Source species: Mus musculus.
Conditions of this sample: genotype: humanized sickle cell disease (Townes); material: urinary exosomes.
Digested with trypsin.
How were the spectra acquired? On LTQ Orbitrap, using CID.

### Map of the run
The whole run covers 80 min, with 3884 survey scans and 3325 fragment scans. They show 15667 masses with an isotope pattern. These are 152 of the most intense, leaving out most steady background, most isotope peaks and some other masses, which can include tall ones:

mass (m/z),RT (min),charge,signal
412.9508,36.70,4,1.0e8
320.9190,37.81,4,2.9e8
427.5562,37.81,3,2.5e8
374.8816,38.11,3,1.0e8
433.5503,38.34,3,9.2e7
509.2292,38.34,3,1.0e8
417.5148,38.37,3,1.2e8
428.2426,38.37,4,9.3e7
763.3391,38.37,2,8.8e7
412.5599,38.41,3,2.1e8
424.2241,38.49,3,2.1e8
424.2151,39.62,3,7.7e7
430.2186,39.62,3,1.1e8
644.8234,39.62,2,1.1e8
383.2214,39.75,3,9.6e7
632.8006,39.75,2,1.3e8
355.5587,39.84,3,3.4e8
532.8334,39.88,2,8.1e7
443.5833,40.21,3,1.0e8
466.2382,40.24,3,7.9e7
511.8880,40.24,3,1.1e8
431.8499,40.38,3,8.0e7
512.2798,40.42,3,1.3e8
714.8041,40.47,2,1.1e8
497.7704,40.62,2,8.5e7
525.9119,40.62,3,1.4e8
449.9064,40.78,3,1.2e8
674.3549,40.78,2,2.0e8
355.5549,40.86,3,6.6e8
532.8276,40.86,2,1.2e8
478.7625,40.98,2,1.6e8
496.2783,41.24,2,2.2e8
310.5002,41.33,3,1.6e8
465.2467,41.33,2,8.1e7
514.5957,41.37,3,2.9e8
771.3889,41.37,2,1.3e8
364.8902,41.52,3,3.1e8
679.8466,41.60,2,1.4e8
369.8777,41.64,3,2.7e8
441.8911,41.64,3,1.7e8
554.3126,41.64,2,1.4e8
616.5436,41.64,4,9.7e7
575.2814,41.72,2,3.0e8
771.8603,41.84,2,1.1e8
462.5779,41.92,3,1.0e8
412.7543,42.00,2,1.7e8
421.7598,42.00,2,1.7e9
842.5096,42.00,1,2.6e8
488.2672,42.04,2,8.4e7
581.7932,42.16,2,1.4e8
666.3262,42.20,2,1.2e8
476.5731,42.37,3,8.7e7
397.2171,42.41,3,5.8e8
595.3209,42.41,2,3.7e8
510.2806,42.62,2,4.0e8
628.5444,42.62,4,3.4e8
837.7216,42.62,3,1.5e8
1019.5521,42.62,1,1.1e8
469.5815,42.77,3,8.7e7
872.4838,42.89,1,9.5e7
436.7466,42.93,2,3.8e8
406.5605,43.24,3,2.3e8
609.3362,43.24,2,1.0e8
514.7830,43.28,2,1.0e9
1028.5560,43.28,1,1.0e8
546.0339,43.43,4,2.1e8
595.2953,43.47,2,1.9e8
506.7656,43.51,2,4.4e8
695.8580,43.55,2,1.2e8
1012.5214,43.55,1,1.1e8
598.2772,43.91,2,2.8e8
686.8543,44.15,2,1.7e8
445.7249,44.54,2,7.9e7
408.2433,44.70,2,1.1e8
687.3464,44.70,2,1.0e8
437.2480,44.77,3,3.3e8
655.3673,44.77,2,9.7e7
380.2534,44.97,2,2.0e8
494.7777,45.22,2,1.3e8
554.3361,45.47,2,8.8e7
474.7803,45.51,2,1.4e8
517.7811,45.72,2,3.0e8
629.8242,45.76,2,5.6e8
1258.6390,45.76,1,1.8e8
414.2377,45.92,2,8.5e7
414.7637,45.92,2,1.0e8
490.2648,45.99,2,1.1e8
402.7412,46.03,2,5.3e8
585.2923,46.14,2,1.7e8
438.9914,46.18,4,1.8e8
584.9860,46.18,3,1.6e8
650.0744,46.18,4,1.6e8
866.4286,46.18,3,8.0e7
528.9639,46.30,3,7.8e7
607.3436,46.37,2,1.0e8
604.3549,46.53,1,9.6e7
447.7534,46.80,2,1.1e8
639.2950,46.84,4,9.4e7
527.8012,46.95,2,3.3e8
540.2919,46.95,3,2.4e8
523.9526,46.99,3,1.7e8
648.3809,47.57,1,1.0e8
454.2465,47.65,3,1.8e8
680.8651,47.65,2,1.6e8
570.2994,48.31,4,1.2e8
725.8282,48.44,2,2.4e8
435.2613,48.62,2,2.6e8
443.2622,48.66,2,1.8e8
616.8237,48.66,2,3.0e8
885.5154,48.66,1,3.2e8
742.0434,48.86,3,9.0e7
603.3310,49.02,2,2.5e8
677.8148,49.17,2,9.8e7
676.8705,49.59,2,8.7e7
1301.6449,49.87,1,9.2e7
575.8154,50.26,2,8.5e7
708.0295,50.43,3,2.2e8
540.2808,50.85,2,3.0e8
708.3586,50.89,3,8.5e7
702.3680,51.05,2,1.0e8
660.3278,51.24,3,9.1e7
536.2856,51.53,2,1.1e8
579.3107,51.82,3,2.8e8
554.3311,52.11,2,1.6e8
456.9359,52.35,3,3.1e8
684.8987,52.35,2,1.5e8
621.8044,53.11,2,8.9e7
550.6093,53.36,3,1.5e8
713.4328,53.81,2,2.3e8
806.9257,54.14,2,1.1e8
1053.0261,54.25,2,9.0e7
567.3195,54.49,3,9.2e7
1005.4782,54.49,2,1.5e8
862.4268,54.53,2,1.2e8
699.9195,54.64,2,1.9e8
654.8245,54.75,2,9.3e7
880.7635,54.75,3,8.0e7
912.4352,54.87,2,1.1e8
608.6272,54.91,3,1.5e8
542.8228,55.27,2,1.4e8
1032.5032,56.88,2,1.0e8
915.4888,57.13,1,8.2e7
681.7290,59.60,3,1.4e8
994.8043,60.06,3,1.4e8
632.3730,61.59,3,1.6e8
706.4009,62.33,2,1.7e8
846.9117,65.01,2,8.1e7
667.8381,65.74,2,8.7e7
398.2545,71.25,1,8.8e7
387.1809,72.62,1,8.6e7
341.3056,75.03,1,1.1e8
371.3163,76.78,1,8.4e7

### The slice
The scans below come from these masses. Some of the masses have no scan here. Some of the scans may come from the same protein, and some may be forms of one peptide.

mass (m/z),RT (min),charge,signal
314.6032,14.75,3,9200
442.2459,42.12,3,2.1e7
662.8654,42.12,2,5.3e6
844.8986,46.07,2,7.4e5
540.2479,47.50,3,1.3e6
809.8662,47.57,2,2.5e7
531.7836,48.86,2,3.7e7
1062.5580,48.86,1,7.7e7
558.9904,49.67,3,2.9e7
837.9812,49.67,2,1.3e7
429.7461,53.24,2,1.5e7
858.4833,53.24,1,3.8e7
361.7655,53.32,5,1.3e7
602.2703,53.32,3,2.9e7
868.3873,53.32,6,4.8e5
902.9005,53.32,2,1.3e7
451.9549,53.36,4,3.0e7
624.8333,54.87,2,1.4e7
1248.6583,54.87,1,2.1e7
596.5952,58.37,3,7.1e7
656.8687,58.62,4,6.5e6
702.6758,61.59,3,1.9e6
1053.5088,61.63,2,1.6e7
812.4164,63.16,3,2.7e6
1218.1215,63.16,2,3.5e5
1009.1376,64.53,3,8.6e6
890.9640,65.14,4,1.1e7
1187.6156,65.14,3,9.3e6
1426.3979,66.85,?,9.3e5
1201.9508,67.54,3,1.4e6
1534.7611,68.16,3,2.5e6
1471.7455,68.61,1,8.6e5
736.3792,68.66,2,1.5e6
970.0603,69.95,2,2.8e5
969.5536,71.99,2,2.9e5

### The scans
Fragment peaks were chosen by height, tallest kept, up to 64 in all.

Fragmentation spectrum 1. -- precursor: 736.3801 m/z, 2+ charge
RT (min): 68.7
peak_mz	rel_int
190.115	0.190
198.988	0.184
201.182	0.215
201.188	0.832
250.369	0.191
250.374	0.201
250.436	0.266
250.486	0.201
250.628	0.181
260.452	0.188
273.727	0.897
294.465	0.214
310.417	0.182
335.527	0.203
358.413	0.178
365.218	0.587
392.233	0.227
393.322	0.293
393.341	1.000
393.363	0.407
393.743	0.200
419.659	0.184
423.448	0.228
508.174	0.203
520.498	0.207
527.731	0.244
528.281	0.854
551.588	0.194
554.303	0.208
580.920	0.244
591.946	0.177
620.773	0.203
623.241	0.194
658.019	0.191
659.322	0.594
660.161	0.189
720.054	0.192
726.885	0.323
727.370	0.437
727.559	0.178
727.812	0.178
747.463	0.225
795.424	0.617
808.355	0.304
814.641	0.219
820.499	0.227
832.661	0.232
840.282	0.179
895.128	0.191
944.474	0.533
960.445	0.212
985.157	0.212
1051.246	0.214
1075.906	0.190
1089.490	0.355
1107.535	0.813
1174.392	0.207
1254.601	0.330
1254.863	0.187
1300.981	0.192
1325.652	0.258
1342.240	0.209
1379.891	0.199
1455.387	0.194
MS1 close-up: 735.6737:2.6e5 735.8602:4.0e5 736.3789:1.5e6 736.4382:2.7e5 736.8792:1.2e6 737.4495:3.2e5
Best hit: [+43.0058]-ILLEETAMYFAK (confidence 0.85)
Source protein: Protein LEG1 homolog (Leg1, Q8C6C9)
Annotated peaks:
mz,ion
528.28,y4
1107.54,b9
795.42,b7-H2O
659.32,y5
365.22,y3
944.47,b8
727.37,precursor-H2O^2
1089.49,y9
1254.60,b10
1325.65,b11
960.45,y8

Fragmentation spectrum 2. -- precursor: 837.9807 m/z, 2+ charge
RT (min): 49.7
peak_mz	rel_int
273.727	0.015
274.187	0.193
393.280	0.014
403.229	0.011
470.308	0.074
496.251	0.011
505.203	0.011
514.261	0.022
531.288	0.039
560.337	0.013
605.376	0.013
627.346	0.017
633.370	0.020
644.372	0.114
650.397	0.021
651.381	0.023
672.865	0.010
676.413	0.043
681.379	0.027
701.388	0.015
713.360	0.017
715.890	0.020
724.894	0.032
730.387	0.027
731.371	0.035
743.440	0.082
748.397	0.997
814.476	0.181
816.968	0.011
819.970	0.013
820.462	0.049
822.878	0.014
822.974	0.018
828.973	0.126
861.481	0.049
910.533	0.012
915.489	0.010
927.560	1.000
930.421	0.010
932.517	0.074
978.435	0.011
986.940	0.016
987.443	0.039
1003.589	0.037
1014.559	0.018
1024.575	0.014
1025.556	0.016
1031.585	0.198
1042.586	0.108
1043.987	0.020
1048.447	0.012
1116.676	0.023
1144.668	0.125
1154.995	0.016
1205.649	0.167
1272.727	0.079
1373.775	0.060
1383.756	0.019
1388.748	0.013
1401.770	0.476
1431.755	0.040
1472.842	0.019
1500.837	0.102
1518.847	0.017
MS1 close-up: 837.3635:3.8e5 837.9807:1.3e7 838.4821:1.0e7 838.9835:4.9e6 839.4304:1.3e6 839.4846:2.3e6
Best hit: ILSRYDIAVIQEVR (confidence 0.99)
Source protein: Deoxyribonuclease-1 (Dnase1, P49183)
Annotated peaks:
mz,ion
927.56,y8
748.40,b6
1401.77,b12
1031.59,b9
274.19,y2
814.48,y7
1205.65,y10
828.97,precursor-H2O^2
1144.67,b10
644.37,y5
1042.59,y9
1500.84,b13
743.44,y6
1272.73,b11
470.31,b4
932.52,b8
1373.78,a12
861.48,b7
1431.76,y12-NH3
531.29,y4
1003.59,a9
731.37,b6-NH3
724.89,y12^2
730.39,b6-H2O
681.38,y11^2
1116.68,a10
514.26,y4-NH3
633.37,b5
715.89,y12-H2O^2
1383.76,b12-H2O
1472.84,a13
1014.56,b9-NH3
627.35,y5-NH3
1025.56,y9-NH3
701.39,b12^2
1024.58,y9-H2O
605.38,a5
910.53,y8-NH3
403.23,y3
672.87,y11-NH3^2
915.49,b8-NH3

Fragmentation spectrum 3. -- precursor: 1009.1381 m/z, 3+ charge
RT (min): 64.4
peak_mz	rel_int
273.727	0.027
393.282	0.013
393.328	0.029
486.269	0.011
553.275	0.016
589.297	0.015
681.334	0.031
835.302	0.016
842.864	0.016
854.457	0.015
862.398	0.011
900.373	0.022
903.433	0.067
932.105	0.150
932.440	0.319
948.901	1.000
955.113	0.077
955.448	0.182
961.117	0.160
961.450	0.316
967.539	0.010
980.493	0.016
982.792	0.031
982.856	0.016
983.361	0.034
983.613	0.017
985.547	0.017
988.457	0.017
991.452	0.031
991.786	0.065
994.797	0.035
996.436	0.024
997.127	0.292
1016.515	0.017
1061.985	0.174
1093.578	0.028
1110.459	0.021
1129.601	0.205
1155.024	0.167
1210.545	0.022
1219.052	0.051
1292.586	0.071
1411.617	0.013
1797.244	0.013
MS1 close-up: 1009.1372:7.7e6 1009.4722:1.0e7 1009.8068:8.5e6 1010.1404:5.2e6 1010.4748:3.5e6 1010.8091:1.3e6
Best hit: [+43.0058]-TSPIFQWLIPDSADTTVTSTHC[+57.0215]AYDR (confidence 0.35)
Source protein: Deoxyribonuclease-1 (Dnase1, P49183), if the peptide is right
Annotated peaks:
mz,ion
948.90,y17^2
932.44,y24^3 isotope
961.45,y25^3 isotope
1129.60,b9
1061.99,y19^2
1155.02,y20^2
961.12,y25^3
932.11,y24^3
1292.59,y22^2
903.43,b7
1219.05,y21^2
996.44,y18-H2O^2
1210.55,y21-NH3^2
900.37,y16^2
1110.46,y9
1016.52,b8
842.86,y15^2
589.30,b5
1411.62,y12
486.27,internal-PIFQ

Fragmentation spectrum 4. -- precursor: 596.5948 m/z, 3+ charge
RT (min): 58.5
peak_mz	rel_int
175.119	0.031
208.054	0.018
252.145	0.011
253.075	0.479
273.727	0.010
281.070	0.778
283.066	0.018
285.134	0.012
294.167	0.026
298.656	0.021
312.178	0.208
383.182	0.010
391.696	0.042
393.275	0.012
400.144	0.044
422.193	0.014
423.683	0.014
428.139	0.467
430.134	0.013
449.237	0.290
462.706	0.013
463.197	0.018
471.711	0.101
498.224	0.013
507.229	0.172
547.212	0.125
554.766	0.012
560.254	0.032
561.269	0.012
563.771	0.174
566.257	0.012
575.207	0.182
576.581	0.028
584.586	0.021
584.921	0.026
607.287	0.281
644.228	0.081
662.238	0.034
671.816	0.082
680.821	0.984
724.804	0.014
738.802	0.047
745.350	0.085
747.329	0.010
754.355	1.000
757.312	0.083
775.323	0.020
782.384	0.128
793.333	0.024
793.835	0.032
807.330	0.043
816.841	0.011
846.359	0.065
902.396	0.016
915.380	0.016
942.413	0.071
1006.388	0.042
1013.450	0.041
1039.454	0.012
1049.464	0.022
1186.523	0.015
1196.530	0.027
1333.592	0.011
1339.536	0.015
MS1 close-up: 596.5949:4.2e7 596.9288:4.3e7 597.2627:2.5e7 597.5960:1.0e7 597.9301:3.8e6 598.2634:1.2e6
Best hit: C[+39.9949]HFFSLAC[+57.0215]WFHHR (confidence 0.75)
Source protein: Napsin-A (Napsa, O09043), if the peptide is right
Annotated peaks:
mz,ion
754.36,y11^2
680.82,y10^2
281.07,b2
253.08,a2
428.14,b3
449.24,y3
607.29,y9^2
312.18,y2
575.21,b4
563.77,y8^2
507.23,y7^2
782.38,y5
547.21,a4
471.71,y6^2
745.35,y11-H2O^2
757.31,b6-H2O
671.82,y10-H2O^2
644.23,b5-H2O
942.41,y6
846.36,b7
738.80,b11^2
400.14,a3
807.33,b12^2
1006.39,b8
391.70,y5^2
1013.45,y7
662.24,b5
175.12,y1
1196.53,y9-NH3
294.17,y2-H2O
298.66,y4^2
775.32,b6
463.20,y6-NH3^2
1339.54,b10
422.19,internal-FHH
423.68,b7^2
285.13,internal-HF
747.33,a6
383.18,y5-NH3^2

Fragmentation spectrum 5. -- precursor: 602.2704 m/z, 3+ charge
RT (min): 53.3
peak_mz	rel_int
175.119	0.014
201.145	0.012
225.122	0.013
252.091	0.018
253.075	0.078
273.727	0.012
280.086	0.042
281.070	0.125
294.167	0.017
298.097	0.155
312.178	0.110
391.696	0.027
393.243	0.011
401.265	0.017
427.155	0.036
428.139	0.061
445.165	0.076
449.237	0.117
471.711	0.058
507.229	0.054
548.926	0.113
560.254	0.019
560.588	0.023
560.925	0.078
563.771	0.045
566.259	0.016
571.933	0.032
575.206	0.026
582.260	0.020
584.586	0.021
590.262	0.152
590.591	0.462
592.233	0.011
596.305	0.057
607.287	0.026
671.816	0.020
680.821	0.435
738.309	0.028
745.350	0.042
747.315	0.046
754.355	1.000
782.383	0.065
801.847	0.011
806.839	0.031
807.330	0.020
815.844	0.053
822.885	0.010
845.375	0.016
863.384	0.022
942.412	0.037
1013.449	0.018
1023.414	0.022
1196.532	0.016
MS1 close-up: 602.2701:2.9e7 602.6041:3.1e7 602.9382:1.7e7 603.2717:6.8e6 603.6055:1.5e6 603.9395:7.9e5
Best hit: C[+57.0215]HFFSLAC[+57.0215]WFHHR (confidence 0.99)
Source protein: Napsin-A (Napsa, O09043)
Annotated peaks:
mz,ion
754.36,y11^2
680.82,y10^2
298.10,b2
449.24,y3
548.93,y12^3
312.18,y2
445.17,b3
782.38,y5
471.71,y6^2
596.31,y4
507.23,y7^2
815.84,b12^2
747.32,b11^2
563.77,y8^2
280.09,b2-H2O
745.35,y11-H2O^2
942.41,y6
427.16,b3-H2O
806.84,b12-H2O^2
738.31,b11-H2O^2
391.70,y5^2
607.29,y9^2
863.38,b7
1023.41,b8
671.82,y10-H2O^2
1013.45,y7
294.17,y2-H2O
1196.53,y9-NH3
845.38,b7-H2O
175.12,y1
225.12,y3^2
592.23,b4
822.89,y12^2

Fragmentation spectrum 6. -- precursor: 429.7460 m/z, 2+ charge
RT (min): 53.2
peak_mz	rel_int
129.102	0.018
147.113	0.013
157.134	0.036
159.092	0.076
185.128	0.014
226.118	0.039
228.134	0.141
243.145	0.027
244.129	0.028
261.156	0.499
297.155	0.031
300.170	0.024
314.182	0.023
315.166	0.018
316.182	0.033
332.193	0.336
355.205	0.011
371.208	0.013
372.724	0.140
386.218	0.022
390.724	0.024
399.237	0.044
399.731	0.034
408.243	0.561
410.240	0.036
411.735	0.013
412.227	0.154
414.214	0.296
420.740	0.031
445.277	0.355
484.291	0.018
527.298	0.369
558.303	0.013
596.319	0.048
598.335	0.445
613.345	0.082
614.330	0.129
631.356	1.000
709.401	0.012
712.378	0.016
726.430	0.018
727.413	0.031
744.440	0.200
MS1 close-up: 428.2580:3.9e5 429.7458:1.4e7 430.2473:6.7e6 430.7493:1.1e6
Best hit: [+43.0058]-AIWIANK (confidence 0.90)
Source protein: Pro-epidermal growth factor (Egf, P01132)
Annotated peaks:
mz,ion
631.36,y5
261.16,y2
598.34,b5
527.30,b4
445.28,y4
332.19,y3
414.21,b3
744.44,y6
228.13,b2
372.72,y6^2
614.33,y5-NH3
159.09,imm. W
157.13,internal-IA-CO
316.18,y5^2
727.41,y6-NH3
420.74,precursor-H2O^2
244.13,y2-NH3
243.15,y2-H2O
300.17,internal-IW
314.18,y3-H2O
386.22,a3
484.29,internal-IWIA
315.17,y3-NH3
129.10,y1-H2O
712.38,b6
185.13,internal-IA
147.11,y1
371.21,internal-WIA

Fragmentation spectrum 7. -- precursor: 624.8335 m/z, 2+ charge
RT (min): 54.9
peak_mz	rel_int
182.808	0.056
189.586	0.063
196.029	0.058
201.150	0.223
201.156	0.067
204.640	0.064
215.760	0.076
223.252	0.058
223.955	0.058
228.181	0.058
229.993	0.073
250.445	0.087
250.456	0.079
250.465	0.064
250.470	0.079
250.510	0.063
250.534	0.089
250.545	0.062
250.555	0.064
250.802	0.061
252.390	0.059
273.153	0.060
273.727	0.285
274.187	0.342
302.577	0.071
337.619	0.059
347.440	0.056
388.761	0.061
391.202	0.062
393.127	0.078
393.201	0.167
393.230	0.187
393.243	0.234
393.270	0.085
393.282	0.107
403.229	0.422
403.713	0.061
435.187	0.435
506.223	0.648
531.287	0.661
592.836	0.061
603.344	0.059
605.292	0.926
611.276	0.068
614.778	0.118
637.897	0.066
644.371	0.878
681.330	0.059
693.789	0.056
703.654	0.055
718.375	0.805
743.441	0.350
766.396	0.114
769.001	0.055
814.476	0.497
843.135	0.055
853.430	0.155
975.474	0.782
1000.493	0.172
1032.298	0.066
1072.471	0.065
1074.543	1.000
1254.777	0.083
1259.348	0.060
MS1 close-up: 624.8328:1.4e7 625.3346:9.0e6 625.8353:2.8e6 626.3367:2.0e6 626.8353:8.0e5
Against scan 2, the neutral mass is about 426.29 Da lighter. Shared peaks include scan 2's y2, y3, y4, y5, y6 and y7. Moved by the same mass: scan 2's b7 to 435.19 (b3 here), b8 to 506.22 (b4 here), b9 to 605.29 (b5 here), b10 to 718.38 (b6 here), b12 to 975.47 (b8 here).
Best hit: [+43.0058]-YDIAVIQEVR (confidence 0.85)
Source protein: Deoxyribonuclease-1 (Dnase1, P49183)
Annotated peaks:
mz,ion
1074.54,b9
605.29,b5
644.37,y5
718.38,b6
975.47,b8
531.29,y4
506.22,b4
814.48,y7
435.19,b3
403.23,y3
743.44,y6
274.19,y2

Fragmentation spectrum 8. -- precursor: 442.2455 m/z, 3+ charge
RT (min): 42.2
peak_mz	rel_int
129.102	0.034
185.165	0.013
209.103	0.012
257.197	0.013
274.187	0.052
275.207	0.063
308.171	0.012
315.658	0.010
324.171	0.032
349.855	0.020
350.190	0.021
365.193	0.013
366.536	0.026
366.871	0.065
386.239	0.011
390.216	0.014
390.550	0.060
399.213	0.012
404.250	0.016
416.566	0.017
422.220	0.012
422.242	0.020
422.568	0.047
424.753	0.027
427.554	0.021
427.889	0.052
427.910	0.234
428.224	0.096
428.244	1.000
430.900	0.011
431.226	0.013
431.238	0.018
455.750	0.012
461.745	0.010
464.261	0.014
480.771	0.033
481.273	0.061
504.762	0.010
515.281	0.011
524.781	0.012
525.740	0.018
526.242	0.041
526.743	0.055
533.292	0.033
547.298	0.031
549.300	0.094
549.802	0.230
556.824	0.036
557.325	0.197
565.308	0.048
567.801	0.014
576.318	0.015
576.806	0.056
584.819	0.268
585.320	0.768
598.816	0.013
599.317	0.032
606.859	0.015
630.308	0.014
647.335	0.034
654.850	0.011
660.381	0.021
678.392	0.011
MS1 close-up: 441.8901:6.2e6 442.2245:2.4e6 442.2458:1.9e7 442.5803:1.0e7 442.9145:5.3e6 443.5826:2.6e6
Best hit: [+43.0058]-IAHVTLNEEKK (confidence 0.85)
Source protein: Meprin A subunit alpha (Mep1a, P28825)
Annotated peaks:
mz,ion
584.82,y10^2
549.30,y9^2
275.21,y2
565.31,b5
647.34,y5
129.10,a1
480.77,y8^2
533.29,y4
324.17,y5^2
547.30,b5-H2O
366.54,y9^3
660.38,b6-H2O
431.24,y7^2
404.25,y3
630.31,y5-NH3
464.26,b4
390.22,y10^3
257.20,y2-H2O
365.19,b3
678.39,b6
386.24,y3-H2O
515.28,y4-H2O
315.66,y5-NH3^2

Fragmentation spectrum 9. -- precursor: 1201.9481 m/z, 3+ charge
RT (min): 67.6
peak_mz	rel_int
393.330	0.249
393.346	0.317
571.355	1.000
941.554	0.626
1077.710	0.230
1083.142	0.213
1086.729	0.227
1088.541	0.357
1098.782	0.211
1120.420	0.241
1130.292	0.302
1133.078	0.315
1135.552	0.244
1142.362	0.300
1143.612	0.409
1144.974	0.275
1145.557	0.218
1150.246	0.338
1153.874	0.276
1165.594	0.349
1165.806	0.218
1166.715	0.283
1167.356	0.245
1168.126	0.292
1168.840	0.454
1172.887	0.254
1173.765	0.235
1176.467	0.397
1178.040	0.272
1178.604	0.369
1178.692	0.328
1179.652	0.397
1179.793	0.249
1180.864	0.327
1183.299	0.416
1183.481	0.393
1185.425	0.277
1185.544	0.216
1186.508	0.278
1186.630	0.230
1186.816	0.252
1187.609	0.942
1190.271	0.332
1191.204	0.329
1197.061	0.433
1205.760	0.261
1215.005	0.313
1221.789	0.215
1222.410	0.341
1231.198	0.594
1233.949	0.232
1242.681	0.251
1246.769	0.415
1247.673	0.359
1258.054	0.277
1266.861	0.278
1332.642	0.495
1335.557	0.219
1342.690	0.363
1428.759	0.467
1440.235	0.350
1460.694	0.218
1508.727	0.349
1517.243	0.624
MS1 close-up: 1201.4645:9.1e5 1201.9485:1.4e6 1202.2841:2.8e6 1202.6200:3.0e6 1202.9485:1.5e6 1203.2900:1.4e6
Best hit: unassigned

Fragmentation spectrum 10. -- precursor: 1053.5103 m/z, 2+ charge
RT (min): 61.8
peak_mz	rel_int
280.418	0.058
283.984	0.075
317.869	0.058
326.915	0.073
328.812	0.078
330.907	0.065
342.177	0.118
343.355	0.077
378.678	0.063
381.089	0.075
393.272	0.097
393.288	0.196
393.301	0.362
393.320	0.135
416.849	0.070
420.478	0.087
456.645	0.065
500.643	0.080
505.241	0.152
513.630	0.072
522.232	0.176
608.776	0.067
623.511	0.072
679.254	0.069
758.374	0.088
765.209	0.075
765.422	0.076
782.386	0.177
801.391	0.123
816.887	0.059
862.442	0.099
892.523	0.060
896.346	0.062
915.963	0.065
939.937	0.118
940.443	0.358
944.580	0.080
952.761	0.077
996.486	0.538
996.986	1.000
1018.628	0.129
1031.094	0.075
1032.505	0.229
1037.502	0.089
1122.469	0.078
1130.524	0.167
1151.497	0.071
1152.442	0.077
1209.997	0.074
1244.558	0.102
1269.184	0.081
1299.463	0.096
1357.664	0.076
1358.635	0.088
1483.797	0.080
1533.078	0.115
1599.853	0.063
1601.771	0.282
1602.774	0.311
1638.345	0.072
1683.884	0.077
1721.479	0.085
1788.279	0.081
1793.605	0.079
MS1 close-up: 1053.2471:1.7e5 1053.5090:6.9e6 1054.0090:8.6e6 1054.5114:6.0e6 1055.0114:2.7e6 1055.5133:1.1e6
Best hit: [+43.0058]-AIGGYPFLNGQYFIQC[+57.0215]SK (confidence 0.85)
Source protein: Napsin-A (Napsa, O09043)
Annotated peaks:
mz,ion
996.99,y17^2 isotope
996.49,y17^2
1602.77,y13 isotope
1601.77,y13
782.39,y6
522.23,y4
1130.52,y9
505.24,b5
801.39,y13^2
342.18,b4
939.94,y16^2
1244.56,y10
862.44,b8
1357.66,y11

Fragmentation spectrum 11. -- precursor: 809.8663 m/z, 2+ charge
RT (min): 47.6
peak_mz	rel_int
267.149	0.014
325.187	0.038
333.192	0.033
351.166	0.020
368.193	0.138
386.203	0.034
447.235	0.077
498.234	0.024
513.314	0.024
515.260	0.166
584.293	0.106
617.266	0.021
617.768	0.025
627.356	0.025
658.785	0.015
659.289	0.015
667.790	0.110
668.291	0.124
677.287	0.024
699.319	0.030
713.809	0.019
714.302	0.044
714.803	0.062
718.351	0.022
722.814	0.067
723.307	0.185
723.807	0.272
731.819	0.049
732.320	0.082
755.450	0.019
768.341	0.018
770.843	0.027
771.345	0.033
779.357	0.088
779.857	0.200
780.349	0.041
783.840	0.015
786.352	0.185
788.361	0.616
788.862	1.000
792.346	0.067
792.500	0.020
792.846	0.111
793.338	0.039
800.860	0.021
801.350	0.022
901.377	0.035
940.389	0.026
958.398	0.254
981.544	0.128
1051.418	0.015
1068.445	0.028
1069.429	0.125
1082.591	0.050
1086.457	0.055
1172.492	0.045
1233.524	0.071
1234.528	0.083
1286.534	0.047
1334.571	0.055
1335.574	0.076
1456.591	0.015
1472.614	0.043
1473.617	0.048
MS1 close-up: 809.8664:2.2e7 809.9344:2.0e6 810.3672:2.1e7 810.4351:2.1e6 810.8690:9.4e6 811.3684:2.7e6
Best hit: [+43.0058]-IQTFQGDSDHNWK (confidence 0.90)
Source protein: Meprin A subunit alpha (Mep1a, P28825)
Annotated peaks:
mz,ion
723.81,y12-NH3^2 isotope
958.40,y8
723.31,y12-NH3^2
786.35,y6
515.26,b4-H2O
368.19,b3-H2O
1069.43,y9-NH3
668.29,y11^2 isotope
667.79,y11^2
584.29,y4
1234.53,y10 isotope
732.32,y12^2 isotope
447.24,y3
1335.57,y11 isotope
1233.52,y10
722.81,y12-H2O^2
1086.46,y9
1334.57,y11
731.82,y12^2
1473.62,b12 isotope
1286.53,b11
1172.49,b10
1472.61,b12
901.38,y7
386.20,b3
333.19,y2
699.32,y5
1068.45,y9-H2O
940.39,y8-H2O
617.77,y10^2 isotope
718.35,b6
801.35,precursor-NH3^2
617.27,y10^2
800.86,precursor-H2O^2
768.34,y6-H2O
659.29,y11-H2O^2 isotope
658.79,y11-H2O^2

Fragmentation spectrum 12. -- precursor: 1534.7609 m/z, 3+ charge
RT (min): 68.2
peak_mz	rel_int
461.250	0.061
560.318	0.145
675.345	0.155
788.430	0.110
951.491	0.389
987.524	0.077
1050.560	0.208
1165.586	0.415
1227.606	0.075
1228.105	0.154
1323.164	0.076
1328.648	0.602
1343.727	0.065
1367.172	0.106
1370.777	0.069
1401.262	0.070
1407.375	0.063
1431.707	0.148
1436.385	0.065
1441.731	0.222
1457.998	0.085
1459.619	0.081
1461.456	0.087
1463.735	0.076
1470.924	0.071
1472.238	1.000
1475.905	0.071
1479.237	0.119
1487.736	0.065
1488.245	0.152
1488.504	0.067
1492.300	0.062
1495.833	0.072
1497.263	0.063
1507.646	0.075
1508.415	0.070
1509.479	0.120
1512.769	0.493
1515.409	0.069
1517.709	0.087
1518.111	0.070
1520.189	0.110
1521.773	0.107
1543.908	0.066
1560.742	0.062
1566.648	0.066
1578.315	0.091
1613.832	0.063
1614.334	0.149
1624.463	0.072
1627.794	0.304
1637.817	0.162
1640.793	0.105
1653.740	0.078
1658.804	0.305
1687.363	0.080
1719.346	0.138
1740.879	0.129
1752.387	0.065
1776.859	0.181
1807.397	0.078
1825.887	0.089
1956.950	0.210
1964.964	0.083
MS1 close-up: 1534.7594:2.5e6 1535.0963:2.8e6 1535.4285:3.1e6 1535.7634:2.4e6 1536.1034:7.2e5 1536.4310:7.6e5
Best hit: FFSPYTEVQEFAIVPLHAAPTEAVSEIDALYDVYLDVWQK as its M+1 isotope (confidence 0.60) or FFSPYTEVQ[+0.9840]EFAIVPLHAAPTEAVSEIDALYDVYLDVWQK (confidence 0.40)
Source protein: Deoxyribonuclease-1 (Dnase1, P49183)
Annotated peaks, taking the likeliest candidate:
mz,ion
1472.24,y26^2
1328.65,y10
1512.77,y12
1165.59,y9
951.49,y7
1658.80,b14
1627.79,y13
1441.73,y11
1956.95,y16
1050.56,y8
675.35,y5
1228.11,y21^2 isotope
1488.25,b27^2 isotope
1614.33,y29^2 isotope
560.32,y4
1740.88,y14
1479.24,b27-NH3^2
788.43,y6
1521.77,y27^2
1367.17,y24^2
1640.79,b14-H2O
1578.32,y28^2
1825.89,b33^2
1687.36,y30^2
1807.40,y32-NH3^2
1463.74,y26-NH3^2
1323.16,b24^2
1227.61,y21^2
1487.74,b27^2
1436.39,y38^3
1407.38,y37^3
1613.83,y29^2
461.25,y3

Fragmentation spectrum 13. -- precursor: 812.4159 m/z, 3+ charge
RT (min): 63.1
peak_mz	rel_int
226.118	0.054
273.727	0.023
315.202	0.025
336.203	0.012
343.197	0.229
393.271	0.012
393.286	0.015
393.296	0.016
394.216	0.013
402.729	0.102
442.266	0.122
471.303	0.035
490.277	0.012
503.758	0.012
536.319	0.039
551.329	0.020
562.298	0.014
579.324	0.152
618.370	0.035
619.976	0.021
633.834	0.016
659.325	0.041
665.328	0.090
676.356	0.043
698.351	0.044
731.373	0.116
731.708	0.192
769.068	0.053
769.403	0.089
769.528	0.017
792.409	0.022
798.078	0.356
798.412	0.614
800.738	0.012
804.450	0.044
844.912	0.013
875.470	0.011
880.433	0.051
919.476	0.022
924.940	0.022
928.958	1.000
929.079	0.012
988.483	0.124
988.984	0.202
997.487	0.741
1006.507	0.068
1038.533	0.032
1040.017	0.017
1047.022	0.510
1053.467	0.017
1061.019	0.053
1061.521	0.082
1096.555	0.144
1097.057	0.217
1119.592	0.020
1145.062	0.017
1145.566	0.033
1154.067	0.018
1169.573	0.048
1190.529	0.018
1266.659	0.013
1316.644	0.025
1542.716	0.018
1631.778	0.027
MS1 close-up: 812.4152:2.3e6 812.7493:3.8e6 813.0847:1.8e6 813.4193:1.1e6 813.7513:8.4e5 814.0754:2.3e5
Best hit: [+43.0058]-SIVVHPAAGYMFLSDWFRPAK (confidence 0.85)
Source protein: Low-density lipoprotein receptor-related protein 2 (Lrp2, A2ARV4)
Annotated peaks:
mz,ion
928.96,y16^2
997.49,y17^2
1047.02,y18^2
343.20,b3
1097.06,y19^2 isotope
988.98,y17-NH3^2
731.71,y19^3 isotope
579.32,b5
1096.56,y19^2
442.27,b4
731.37,y19^3
402.73,y6^2
769.40,y20^3 isotope
1061.52,b18^2 isotope
1006.51,y8
226.12,b2-H2O
769.07,y20^3
1061.02,b18^2
880.43,y15^2
1169.57,b11
804.45,y6
698.35,y18^3
618.37,y5
471.30,y4
1145.57,b20^2 isotope
1038.53,b10
1631.78,b15
315.20,y3
1316.64,b12
919.48,y7
1119.59,y9
551.33,a5
1145.06,b20^2
633.83,y10^2
844.91,y14^2
1266.66,y10
394.22,y6-NH3^2
503.76,y8^2
336.20,internal-VVH
875.47,b9

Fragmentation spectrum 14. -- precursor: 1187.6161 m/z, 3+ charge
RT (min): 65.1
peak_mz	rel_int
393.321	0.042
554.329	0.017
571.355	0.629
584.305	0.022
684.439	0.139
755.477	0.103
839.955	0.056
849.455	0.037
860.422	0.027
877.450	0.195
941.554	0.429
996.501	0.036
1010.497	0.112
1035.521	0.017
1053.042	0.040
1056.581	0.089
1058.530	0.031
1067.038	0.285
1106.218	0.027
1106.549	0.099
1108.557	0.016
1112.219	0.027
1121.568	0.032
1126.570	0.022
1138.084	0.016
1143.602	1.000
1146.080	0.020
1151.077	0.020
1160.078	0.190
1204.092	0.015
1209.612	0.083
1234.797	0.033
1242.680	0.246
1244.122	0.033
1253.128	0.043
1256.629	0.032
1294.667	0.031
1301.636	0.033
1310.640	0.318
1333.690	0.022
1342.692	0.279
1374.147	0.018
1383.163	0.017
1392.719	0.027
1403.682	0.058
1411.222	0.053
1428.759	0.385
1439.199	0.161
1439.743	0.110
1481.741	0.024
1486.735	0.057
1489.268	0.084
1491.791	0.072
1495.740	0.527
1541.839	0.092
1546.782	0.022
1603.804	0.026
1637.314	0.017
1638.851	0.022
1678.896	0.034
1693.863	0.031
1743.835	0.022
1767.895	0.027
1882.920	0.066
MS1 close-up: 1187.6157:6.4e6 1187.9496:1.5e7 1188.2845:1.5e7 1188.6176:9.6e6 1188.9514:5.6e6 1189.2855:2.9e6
Best hit: LIQNDVGHPFSLAVFEDHLWVSDWAIPSVIR (confidence 0.99)
Source protein: Pro-epidermal growth factor (Egf, P01132)
Annotated peaks:
mz,ion
1143.60,y10
571.36,y5
1495.74,b26^2
941.55,y8
1428.76,y12
1310.64,b23^2
1067.04,b19^2
1342.69,y23^2
1242.68,y11
877.45,b8
1160.08,b20^2
1439.20,b25^2
684.44,y6
1010.50,b18^2
1439.74,y25^2
755.48,y7
1541.84,y13
1056.58,y9
1489.27,y26^2
1209.61,b21^2
1491.79,b14
1882.92,b17
1403.68,b24^2
1486.74,b26-H2O^2
839.96,y14^2
1411.22,y24^2
1253.13,b22^2
849.46,a8
1678.90,y14
1244.12,b22-H2O^2
1301.64,b23-H2O^2
1121.57,b10
1058.53,b19-NH3^2
1693.86,b30^2
1112.22,y29^3
860.42,b8-NH3
1767.90,b16
1392.72,b13
1603.80,y28^2
584.31,b5
1333.69,y23-H2O^2
1546.78,y27^2
1638.85,b15
1151.08,b20-H2O^2
1035.52,y17^2
554.33,y5-NH3
1637.31,b29^2

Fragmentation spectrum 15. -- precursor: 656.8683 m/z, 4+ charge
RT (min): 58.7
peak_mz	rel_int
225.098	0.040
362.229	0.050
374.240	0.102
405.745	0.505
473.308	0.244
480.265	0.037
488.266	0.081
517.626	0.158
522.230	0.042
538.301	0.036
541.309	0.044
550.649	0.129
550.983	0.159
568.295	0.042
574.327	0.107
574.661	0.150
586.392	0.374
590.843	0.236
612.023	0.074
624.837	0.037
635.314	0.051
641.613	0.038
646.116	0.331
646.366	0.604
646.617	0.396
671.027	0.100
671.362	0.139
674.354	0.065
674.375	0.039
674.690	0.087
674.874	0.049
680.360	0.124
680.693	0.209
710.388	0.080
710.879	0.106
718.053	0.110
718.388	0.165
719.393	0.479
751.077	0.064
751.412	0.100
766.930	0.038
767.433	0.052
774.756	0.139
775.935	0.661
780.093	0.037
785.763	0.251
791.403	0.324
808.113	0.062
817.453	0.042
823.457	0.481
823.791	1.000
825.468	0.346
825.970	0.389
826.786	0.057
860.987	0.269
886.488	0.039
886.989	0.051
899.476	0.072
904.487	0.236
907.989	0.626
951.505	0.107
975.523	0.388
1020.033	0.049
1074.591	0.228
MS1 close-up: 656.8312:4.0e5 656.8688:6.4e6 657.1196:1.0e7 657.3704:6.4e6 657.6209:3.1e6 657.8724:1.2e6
Best hit: [+43.0058]-ILSRYDIAVIQEVRDSHLVAVGK (confidence 0.55)
Source protein: Deoxyribonuclease-1 (Dnase1, P49183), if the peptide is right
Annotated peaks:
mz,ion
823.79,y22^3 isotope
775.94,y14^2
907.99,b15^2
405.75,y8^2
823.46,y22^3
719.39,y13^2
825.97,y15^2 isotope
975.52,b8
586.39,y6
825.47,y15^2
791.40,b6
860.99,y16^2
785.76,y21^3
473.31,y5
590.84,y11^2
904.49,b7
1074.59,b9
680.69,b17^3 isotope
718.39,b18^3 isotope
550.98,y15^3 isotope
517.63,y14^3
574.66,y16^3 isotope
774.76,b20^3
550.65,y15^3
680.36,b17^3
718.05,b18^3
951.51,b16^2
574.33,y16^3
710.88,y13-NH3^2
374.24,y4
751.41,b19^3 isotope
488.27,b8^2
710.39,y13-H2O^2
612.02,y17^3
899.48,b15-NH3^2
751.08,b19^3
826.79,b22^3
767.43,y14-H2O^2 isotope
362.23,y7^2
1020.03,b17^2
541.31,y10^2
522.23,internal-SRYD
225.10,internal-SH
766.93,y14-H2O^2

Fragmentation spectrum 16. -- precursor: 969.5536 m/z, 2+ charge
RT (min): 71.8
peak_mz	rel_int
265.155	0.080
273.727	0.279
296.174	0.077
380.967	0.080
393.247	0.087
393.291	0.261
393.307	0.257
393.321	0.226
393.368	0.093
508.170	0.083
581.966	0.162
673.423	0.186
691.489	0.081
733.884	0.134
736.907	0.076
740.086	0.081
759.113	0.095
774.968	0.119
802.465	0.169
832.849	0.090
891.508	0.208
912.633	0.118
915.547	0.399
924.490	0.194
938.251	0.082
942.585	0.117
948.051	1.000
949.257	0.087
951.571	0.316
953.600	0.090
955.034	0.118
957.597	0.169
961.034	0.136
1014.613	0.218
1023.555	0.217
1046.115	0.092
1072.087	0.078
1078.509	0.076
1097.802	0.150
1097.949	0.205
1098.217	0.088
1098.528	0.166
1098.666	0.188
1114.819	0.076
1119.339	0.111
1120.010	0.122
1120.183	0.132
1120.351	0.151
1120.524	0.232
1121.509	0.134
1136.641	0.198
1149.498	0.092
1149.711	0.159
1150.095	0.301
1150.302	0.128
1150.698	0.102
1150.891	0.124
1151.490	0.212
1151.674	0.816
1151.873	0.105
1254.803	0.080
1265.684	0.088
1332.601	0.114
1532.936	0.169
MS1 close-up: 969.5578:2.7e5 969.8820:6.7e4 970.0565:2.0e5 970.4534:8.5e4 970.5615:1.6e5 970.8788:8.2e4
Best hit: LFLEQIRVLENSLVLK with an aluminium ion in place of three protons (+23.958 Da); the site is not settled (confidence 0.40)
Source protein: a variant or close relative of Major urinary protein 11 (Mup11, P04938), if the peptide is right
Annotated peaks:
mz,ion
915.55,y8
1014.61,y9
1023.56,b8
1136.64,b9
924.49,b7
673.42,y6
802.47,y7
961.03,precursor-NH3^2
733.88,b12^2
1265.68,b10

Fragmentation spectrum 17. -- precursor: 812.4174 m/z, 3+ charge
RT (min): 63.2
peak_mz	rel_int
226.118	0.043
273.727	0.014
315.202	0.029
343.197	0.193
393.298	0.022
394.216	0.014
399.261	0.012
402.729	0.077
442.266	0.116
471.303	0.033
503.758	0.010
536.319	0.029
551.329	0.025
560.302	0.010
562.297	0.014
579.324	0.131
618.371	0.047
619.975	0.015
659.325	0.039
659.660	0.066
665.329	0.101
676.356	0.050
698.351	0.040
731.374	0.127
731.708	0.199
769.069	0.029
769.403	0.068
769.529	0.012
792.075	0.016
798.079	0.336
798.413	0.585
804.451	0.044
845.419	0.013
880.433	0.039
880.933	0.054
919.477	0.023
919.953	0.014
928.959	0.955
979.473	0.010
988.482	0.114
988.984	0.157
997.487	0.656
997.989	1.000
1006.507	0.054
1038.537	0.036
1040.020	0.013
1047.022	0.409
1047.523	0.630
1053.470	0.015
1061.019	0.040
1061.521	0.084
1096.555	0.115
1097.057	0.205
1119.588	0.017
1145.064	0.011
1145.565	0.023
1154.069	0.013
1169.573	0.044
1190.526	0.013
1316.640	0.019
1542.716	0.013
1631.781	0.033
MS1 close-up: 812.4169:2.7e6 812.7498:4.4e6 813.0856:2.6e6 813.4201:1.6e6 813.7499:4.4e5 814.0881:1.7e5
The same precursor as scan 13 and at about the same time. The peaks in common include scan 13's y15^2, y16^2, y17^2, y18^2, y18^3, y19^2, y19^3 and y20^3.
Best hit: [+43.0058]-SIVVHPAAGYMFLSDWFRPAK (confidence 0.80)
Source protein: Low-density lipoprotein receptor-related protein 2 (Lrp2, A2ARV4), if the peptide is right
Annotated peaks:
mz,ion
997.99,y17^2 isotope
928.96,y16^2
997.49,y17^2
1047.52,y18^2 isotope
1047.02,y18^2
1097.06,y19^2 isotope
731.71,y19^3 isotope
343.20,b3
988.98,y17-NH3^2
579.32,b5
731.37,y19^3
442.27,b4
1096.56,y19^2
1061.52,b18^2 isotope
402.73,y6^2
769.40,y20^3 isotope
1006.51,y8
880.93,y15^2 isotope
618.37,y5
1169.57,b11
804.45,y6
226.12,b2-H2O
1061.02,b18^2
698.35,y18^3
880.43,y15^2
1038.54,b10
1631.78,b15
471.30,y4
769.07,y20^3
315.20,y3
551.33,a5
1145.57,b20^2 isotope
919.48,y7
1316.64,b12
1119.59,y9
919.95,y16-H2O^2
394.22,y6-NH3^2
1145.06,b20^2
560.30,y9^2
503.76,y8^2

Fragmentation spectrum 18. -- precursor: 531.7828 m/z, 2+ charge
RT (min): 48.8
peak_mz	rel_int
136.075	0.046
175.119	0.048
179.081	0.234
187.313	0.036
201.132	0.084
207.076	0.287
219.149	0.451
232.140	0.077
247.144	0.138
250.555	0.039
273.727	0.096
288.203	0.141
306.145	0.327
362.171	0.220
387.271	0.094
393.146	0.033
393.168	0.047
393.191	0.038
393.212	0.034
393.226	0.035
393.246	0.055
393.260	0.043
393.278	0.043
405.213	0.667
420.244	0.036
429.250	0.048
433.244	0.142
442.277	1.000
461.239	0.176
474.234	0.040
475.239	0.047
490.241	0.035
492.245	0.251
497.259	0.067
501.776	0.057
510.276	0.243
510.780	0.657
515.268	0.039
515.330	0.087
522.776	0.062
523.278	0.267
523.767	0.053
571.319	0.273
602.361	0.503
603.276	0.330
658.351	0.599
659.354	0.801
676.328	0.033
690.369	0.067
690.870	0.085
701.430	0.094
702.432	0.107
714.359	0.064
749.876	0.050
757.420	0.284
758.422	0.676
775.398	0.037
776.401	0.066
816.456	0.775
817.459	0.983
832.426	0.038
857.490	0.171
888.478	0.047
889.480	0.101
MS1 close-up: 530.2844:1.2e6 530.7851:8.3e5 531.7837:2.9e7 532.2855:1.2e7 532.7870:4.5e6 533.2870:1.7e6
Best hit: [+43.0058]-YVVSEPLGR (confidence 0.90)
Source protein: Deoxyribonuclease-1 (Dnase1, P49183)
Annotated peaks:
mz,ion
442.28,y4
405.21,b3
658.35,y6
603.28,b5-H2O
306.15,b2
207.08,b1
757.42,y7
571.32,y5
492.25,b4
179.08,a1
232.14,y2
522.78,precursor-H2O^2
175.12,y1
136.08,imm. Y
474.23,b4-H2O

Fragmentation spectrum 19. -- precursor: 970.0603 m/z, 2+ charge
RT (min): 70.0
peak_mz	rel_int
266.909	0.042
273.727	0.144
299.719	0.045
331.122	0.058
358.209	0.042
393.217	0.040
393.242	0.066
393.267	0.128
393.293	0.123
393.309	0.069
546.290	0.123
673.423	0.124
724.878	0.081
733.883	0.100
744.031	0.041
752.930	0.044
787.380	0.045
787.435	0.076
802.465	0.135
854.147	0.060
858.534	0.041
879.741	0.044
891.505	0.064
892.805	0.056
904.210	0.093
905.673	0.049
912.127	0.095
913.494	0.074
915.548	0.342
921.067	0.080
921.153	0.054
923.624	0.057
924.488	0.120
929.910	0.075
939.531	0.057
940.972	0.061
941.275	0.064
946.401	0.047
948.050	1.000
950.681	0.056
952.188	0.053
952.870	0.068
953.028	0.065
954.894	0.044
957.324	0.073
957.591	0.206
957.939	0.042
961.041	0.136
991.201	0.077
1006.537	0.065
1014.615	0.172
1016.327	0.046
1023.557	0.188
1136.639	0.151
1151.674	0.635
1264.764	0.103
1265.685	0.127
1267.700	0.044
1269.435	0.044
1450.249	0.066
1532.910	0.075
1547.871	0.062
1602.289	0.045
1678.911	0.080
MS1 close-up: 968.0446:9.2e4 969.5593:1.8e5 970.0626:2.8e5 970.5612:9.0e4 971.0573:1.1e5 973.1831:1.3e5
Best hit: SISHTLREVELKIVGEK as its M+1 isotope (confidence 0.25) or SISHTLREVLEKIVGEK as its M+1 isotope (confidence 0.25)
Source protein: Mast cell protease 9 (Mcpt9, O35164), if the peptide is right
Annotated peaks, taking the likeliest candidate:
mz,ion
915.55,y8
1023.56,b9
1014.62,y9
961.04,precursor-NH3^2
1265.69,b11
673.42,y6
924.49,b8
1006.54,b9-NH3

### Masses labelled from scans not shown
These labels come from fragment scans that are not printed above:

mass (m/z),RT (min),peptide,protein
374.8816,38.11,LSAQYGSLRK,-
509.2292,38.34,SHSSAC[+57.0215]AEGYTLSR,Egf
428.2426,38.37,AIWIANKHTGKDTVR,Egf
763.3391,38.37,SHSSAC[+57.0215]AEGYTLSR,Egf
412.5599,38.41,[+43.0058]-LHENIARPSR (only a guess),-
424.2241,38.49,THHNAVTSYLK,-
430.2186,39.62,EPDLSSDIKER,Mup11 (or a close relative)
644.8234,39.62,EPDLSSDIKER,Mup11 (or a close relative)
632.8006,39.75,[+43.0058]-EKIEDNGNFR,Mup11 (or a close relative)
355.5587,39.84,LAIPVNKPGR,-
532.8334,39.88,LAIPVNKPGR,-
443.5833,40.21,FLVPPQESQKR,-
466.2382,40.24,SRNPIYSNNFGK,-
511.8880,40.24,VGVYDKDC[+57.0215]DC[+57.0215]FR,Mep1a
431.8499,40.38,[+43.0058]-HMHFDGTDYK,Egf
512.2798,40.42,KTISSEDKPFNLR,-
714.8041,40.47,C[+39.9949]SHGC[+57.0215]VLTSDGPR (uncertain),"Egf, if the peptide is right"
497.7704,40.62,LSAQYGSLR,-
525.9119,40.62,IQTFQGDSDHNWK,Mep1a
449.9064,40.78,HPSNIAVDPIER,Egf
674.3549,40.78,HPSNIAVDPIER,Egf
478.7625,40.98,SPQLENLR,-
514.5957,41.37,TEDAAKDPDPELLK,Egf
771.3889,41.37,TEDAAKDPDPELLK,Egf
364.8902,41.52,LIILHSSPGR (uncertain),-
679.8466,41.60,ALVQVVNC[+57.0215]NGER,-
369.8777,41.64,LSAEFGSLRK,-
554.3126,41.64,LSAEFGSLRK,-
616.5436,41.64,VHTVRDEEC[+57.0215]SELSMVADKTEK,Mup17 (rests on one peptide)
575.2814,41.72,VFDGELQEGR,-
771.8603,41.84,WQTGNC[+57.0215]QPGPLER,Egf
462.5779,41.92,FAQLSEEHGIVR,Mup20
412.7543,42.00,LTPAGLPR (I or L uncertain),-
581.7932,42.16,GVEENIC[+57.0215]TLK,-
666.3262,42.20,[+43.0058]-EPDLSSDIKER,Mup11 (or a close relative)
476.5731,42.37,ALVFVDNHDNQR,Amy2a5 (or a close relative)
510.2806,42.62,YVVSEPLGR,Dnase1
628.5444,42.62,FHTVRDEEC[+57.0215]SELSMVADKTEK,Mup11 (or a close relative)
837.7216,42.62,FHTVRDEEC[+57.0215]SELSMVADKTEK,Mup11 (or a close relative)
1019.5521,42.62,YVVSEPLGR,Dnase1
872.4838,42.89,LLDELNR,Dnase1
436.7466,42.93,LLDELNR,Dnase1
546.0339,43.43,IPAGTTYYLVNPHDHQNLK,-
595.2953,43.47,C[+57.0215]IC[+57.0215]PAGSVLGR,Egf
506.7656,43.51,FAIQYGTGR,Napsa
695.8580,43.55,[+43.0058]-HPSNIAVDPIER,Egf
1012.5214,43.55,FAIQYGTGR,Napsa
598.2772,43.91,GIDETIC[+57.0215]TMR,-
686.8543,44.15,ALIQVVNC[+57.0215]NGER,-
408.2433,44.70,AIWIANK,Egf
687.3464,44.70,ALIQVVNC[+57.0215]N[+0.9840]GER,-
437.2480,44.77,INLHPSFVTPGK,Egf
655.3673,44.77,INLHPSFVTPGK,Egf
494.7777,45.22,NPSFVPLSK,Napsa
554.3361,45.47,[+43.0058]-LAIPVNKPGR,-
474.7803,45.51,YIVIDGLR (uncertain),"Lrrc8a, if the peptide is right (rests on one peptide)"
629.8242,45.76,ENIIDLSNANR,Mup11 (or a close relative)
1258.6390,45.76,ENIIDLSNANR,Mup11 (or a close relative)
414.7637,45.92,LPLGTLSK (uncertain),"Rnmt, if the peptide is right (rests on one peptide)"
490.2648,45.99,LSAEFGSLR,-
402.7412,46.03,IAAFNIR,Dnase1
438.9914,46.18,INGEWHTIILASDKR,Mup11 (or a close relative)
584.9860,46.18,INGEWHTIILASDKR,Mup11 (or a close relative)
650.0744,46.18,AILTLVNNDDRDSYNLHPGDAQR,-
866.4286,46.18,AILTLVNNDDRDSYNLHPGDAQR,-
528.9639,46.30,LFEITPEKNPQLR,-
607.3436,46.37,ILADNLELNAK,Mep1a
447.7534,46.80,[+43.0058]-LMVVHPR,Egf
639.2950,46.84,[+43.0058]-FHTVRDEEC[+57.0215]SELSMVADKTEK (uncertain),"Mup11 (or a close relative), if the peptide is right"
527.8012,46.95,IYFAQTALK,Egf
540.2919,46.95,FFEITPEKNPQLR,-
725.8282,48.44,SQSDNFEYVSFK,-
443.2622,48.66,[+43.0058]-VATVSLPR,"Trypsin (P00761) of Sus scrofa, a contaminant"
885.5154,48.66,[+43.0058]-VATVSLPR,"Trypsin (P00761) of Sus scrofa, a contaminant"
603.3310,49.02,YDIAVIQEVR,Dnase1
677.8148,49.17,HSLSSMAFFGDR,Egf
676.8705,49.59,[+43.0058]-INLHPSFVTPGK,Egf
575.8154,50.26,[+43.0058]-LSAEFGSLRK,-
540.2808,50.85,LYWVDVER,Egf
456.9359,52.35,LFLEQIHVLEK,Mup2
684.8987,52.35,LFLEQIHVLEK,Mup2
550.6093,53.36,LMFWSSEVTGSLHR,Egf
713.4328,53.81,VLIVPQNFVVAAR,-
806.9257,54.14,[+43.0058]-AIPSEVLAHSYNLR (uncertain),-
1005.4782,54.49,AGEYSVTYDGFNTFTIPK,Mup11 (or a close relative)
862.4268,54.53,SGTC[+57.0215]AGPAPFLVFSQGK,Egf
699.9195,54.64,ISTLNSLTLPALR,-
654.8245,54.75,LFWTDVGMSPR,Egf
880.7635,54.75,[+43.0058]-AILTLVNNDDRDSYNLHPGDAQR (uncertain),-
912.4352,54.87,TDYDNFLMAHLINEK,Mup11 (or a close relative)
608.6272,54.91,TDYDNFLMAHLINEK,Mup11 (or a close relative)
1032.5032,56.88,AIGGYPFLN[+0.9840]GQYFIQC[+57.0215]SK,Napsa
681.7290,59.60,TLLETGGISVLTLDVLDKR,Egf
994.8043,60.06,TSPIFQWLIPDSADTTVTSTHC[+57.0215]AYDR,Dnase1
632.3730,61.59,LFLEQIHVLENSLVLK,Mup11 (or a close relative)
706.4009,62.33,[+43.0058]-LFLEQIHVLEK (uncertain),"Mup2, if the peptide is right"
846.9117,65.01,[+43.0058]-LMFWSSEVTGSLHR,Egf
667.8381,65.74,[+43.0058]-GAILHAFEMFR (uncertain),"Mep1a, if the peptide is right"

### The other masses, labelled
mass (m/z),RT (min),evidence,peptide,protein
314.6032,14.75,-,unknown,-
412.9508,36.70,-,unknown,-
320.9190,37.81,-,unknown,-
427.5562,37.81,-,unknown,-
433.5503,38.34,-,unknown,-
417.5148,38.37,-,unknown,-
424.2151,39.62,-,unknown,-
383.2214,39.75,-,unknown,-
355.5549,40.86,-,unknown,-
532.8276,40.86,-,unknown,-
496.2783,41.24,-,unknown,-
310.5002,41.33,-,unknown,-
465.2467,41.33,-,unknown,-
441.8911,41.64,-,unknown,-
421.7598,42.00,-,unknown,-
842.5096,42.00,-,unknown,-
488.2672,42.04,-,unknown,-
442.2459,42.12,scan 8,[+43.0058]-IAHVTLNEEKK,Mep1a
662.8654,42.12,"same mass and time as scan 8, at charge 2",[+43.0058]-IAHVTLNEEKK,Mep1a
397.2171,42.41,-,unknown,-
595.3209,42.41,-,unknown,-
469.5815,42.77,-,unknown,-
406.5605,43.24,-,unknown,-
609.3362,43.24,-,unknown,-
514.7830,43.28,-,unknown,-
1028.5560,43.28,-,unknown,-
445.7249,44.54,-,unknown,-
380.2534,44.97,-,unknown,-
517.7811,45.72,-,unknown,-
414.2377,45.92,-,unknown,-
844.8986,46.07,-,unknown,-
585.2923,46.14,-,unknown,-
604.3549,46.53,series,"probably an ethoxylated polymer, one of a series with steps of C2H4O",-
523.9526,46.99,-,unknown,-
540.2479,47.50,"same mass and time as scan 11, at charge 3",[+43.0058]-IQTFQGDSDHNWK,Mep1a
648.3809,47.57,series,"probably an ethoxylated polymer, one of a series with steps of C2H4O",-
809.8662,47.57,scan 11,[+43.0058]-IQTFQGDSDHNWK,Mep1a
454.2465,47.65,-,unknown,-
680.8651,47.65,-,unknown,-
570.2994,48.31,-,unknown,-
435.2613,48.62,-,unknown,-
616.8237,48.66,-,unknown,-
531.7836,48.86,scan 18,[+43.0058]-YVVSEPLGR,Dnase1
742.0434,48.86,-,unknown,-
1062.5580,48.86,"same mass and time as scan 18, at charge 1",[+43.0058]-YVVSEPLGR,Dnase1
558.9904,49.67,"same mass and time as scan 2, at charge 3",ILSRYDIAVIQEVR,Dnase1
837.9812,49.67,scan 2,ILSRYDIAVIQEVR,Dnase1
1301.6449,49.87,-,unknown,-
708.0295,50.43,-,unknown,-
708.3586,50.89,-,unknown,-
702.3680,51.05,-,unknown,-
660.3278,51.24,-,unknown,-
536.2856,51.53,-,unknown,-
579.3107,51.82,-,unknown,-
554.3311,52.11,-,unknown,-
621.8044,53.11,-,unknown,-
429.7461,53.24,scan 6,[+43.0058]-AIWIANK,Egf
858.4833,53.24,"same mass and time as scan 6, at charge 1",[+43.0058]-AIWIANK,Egf
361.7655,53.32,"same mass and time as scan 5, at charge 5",C[+57.0215]HFFSLAC[+57.0215]WFHHR,Napsa
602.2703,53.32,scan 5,C[+57.0215]HFFSLAC[+57.0215]WFHHR,Napsa
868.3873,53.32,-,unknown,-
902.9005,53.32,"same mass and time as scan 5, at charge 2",C[+57.0215]HFFSLAC[+57.0215]WFHHR,Napsa
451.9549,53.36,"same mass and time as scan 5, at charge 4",C[+57.0215]HFFSLAC[+57.0215]WFHHR,Napsa
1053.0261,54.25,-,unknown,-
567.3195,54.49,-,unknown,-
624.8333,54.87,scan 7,[+43.0058]-YDIAVIQEVR,Dnase1
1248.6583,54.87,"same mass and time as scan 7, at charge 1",[+43.0058]-YDIAVIQEVR,Dnase1
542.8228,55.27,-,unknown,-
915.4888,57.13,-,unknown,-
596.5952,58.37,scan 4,C[+39.9949]HFFSLAC[+57.0215]WFHHR (uncertain),"Napsa, if the peptide is right"
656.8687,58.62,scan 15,[+43.0058]-ILSRYDIAVIQEVRDSHLVAVGK (uncertain),"Dnase1, if the peptide is right"
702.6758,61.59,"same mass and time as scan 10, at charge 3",[+43.0058]-AIGGYPFLNGQYFIQC[+57.0215]SK,Napsa
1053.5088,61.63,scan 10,[+43.0058]-AIGGYPFLNGQYFIQC[+57.0215]SK,Napsa
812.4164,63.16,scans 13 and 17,[+43.0058]-SIVVHPAAGYMFLSDWFRPAK,Lrp2
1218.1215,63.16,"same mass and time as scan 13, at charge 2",[+43.0058]-SIVVHPAAGYMFLSDWFRPAK,Lrp2
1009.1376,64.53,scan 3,[+43.0058]-TSPIFQWLIPDSADTTVTSTHC[+57.0215]AYDR (only a guess),"Dnase1, if the peptide is right"
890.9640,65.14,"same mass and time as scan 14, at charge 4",LIQNDVGHPFSLAVFEDHLWVSDWAIPSVIR,Egf
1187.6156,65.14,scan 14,LIQNDVGHPFSLAVFEDHLWVSDWAIPSVIR,Egf
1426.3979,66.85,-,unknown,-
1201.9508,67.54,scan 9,unknown,-
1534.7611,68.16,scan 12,FFSPYTEVQEFAIVPLHAAPTEAVSEIDALYDVYLDVWQK as its M+1 isotope (uncertain),Dnase1
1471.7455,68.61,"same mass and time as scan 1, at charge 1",[+43.0058]-ILLEETAMYFAK,Leg1
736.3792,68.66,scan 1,[+43.0058]-ILLEETAMYFAK,Leg1
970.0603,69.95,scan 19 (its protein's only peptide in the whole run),SISHTLREVELKIVGEK as its M+1 isotope (only a guess),"Mcpt9, if the peptide is right (rests on one peptide)"
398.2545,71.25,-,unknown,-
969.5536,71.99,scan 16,"LFLEQIRVLENSLVLK, carrying an aluminium ion in place of three protons (+23.958 Da) at an undetermined site (only a guess)","a variant or close relative of Mup11, if the peptide is right"
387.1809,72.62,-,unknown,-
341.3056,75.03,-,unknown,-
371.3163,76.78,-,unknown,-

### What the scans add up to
- Scans 2, 7, 12 and 18: 4 peptides of Deoxyribonuclease-1 (Dnase1, P49183). These scans cover residues 50-63, 87-95 and 140-179 of its 284 residues. Scans 3 and 15 may belong here too.
- Scans 5 and 10: 2 peptides of Napsin-A (Napsa, O09043). These scans cover residues 104-116 and 297-314 of its 419 residues. Scan 4 may belong here too.
- Scans 6 and 14: 2 peptides of Pro-epidermal growth factor (Egf, P01132). These scans cover residues 274-280 and 685-715 of its 1217 residues.
- Scans 8 and 11: 2 peptides of Meprin A subunit alpha (Mep1a, P28825). These scans cover residues 376-399 of its 747 residues.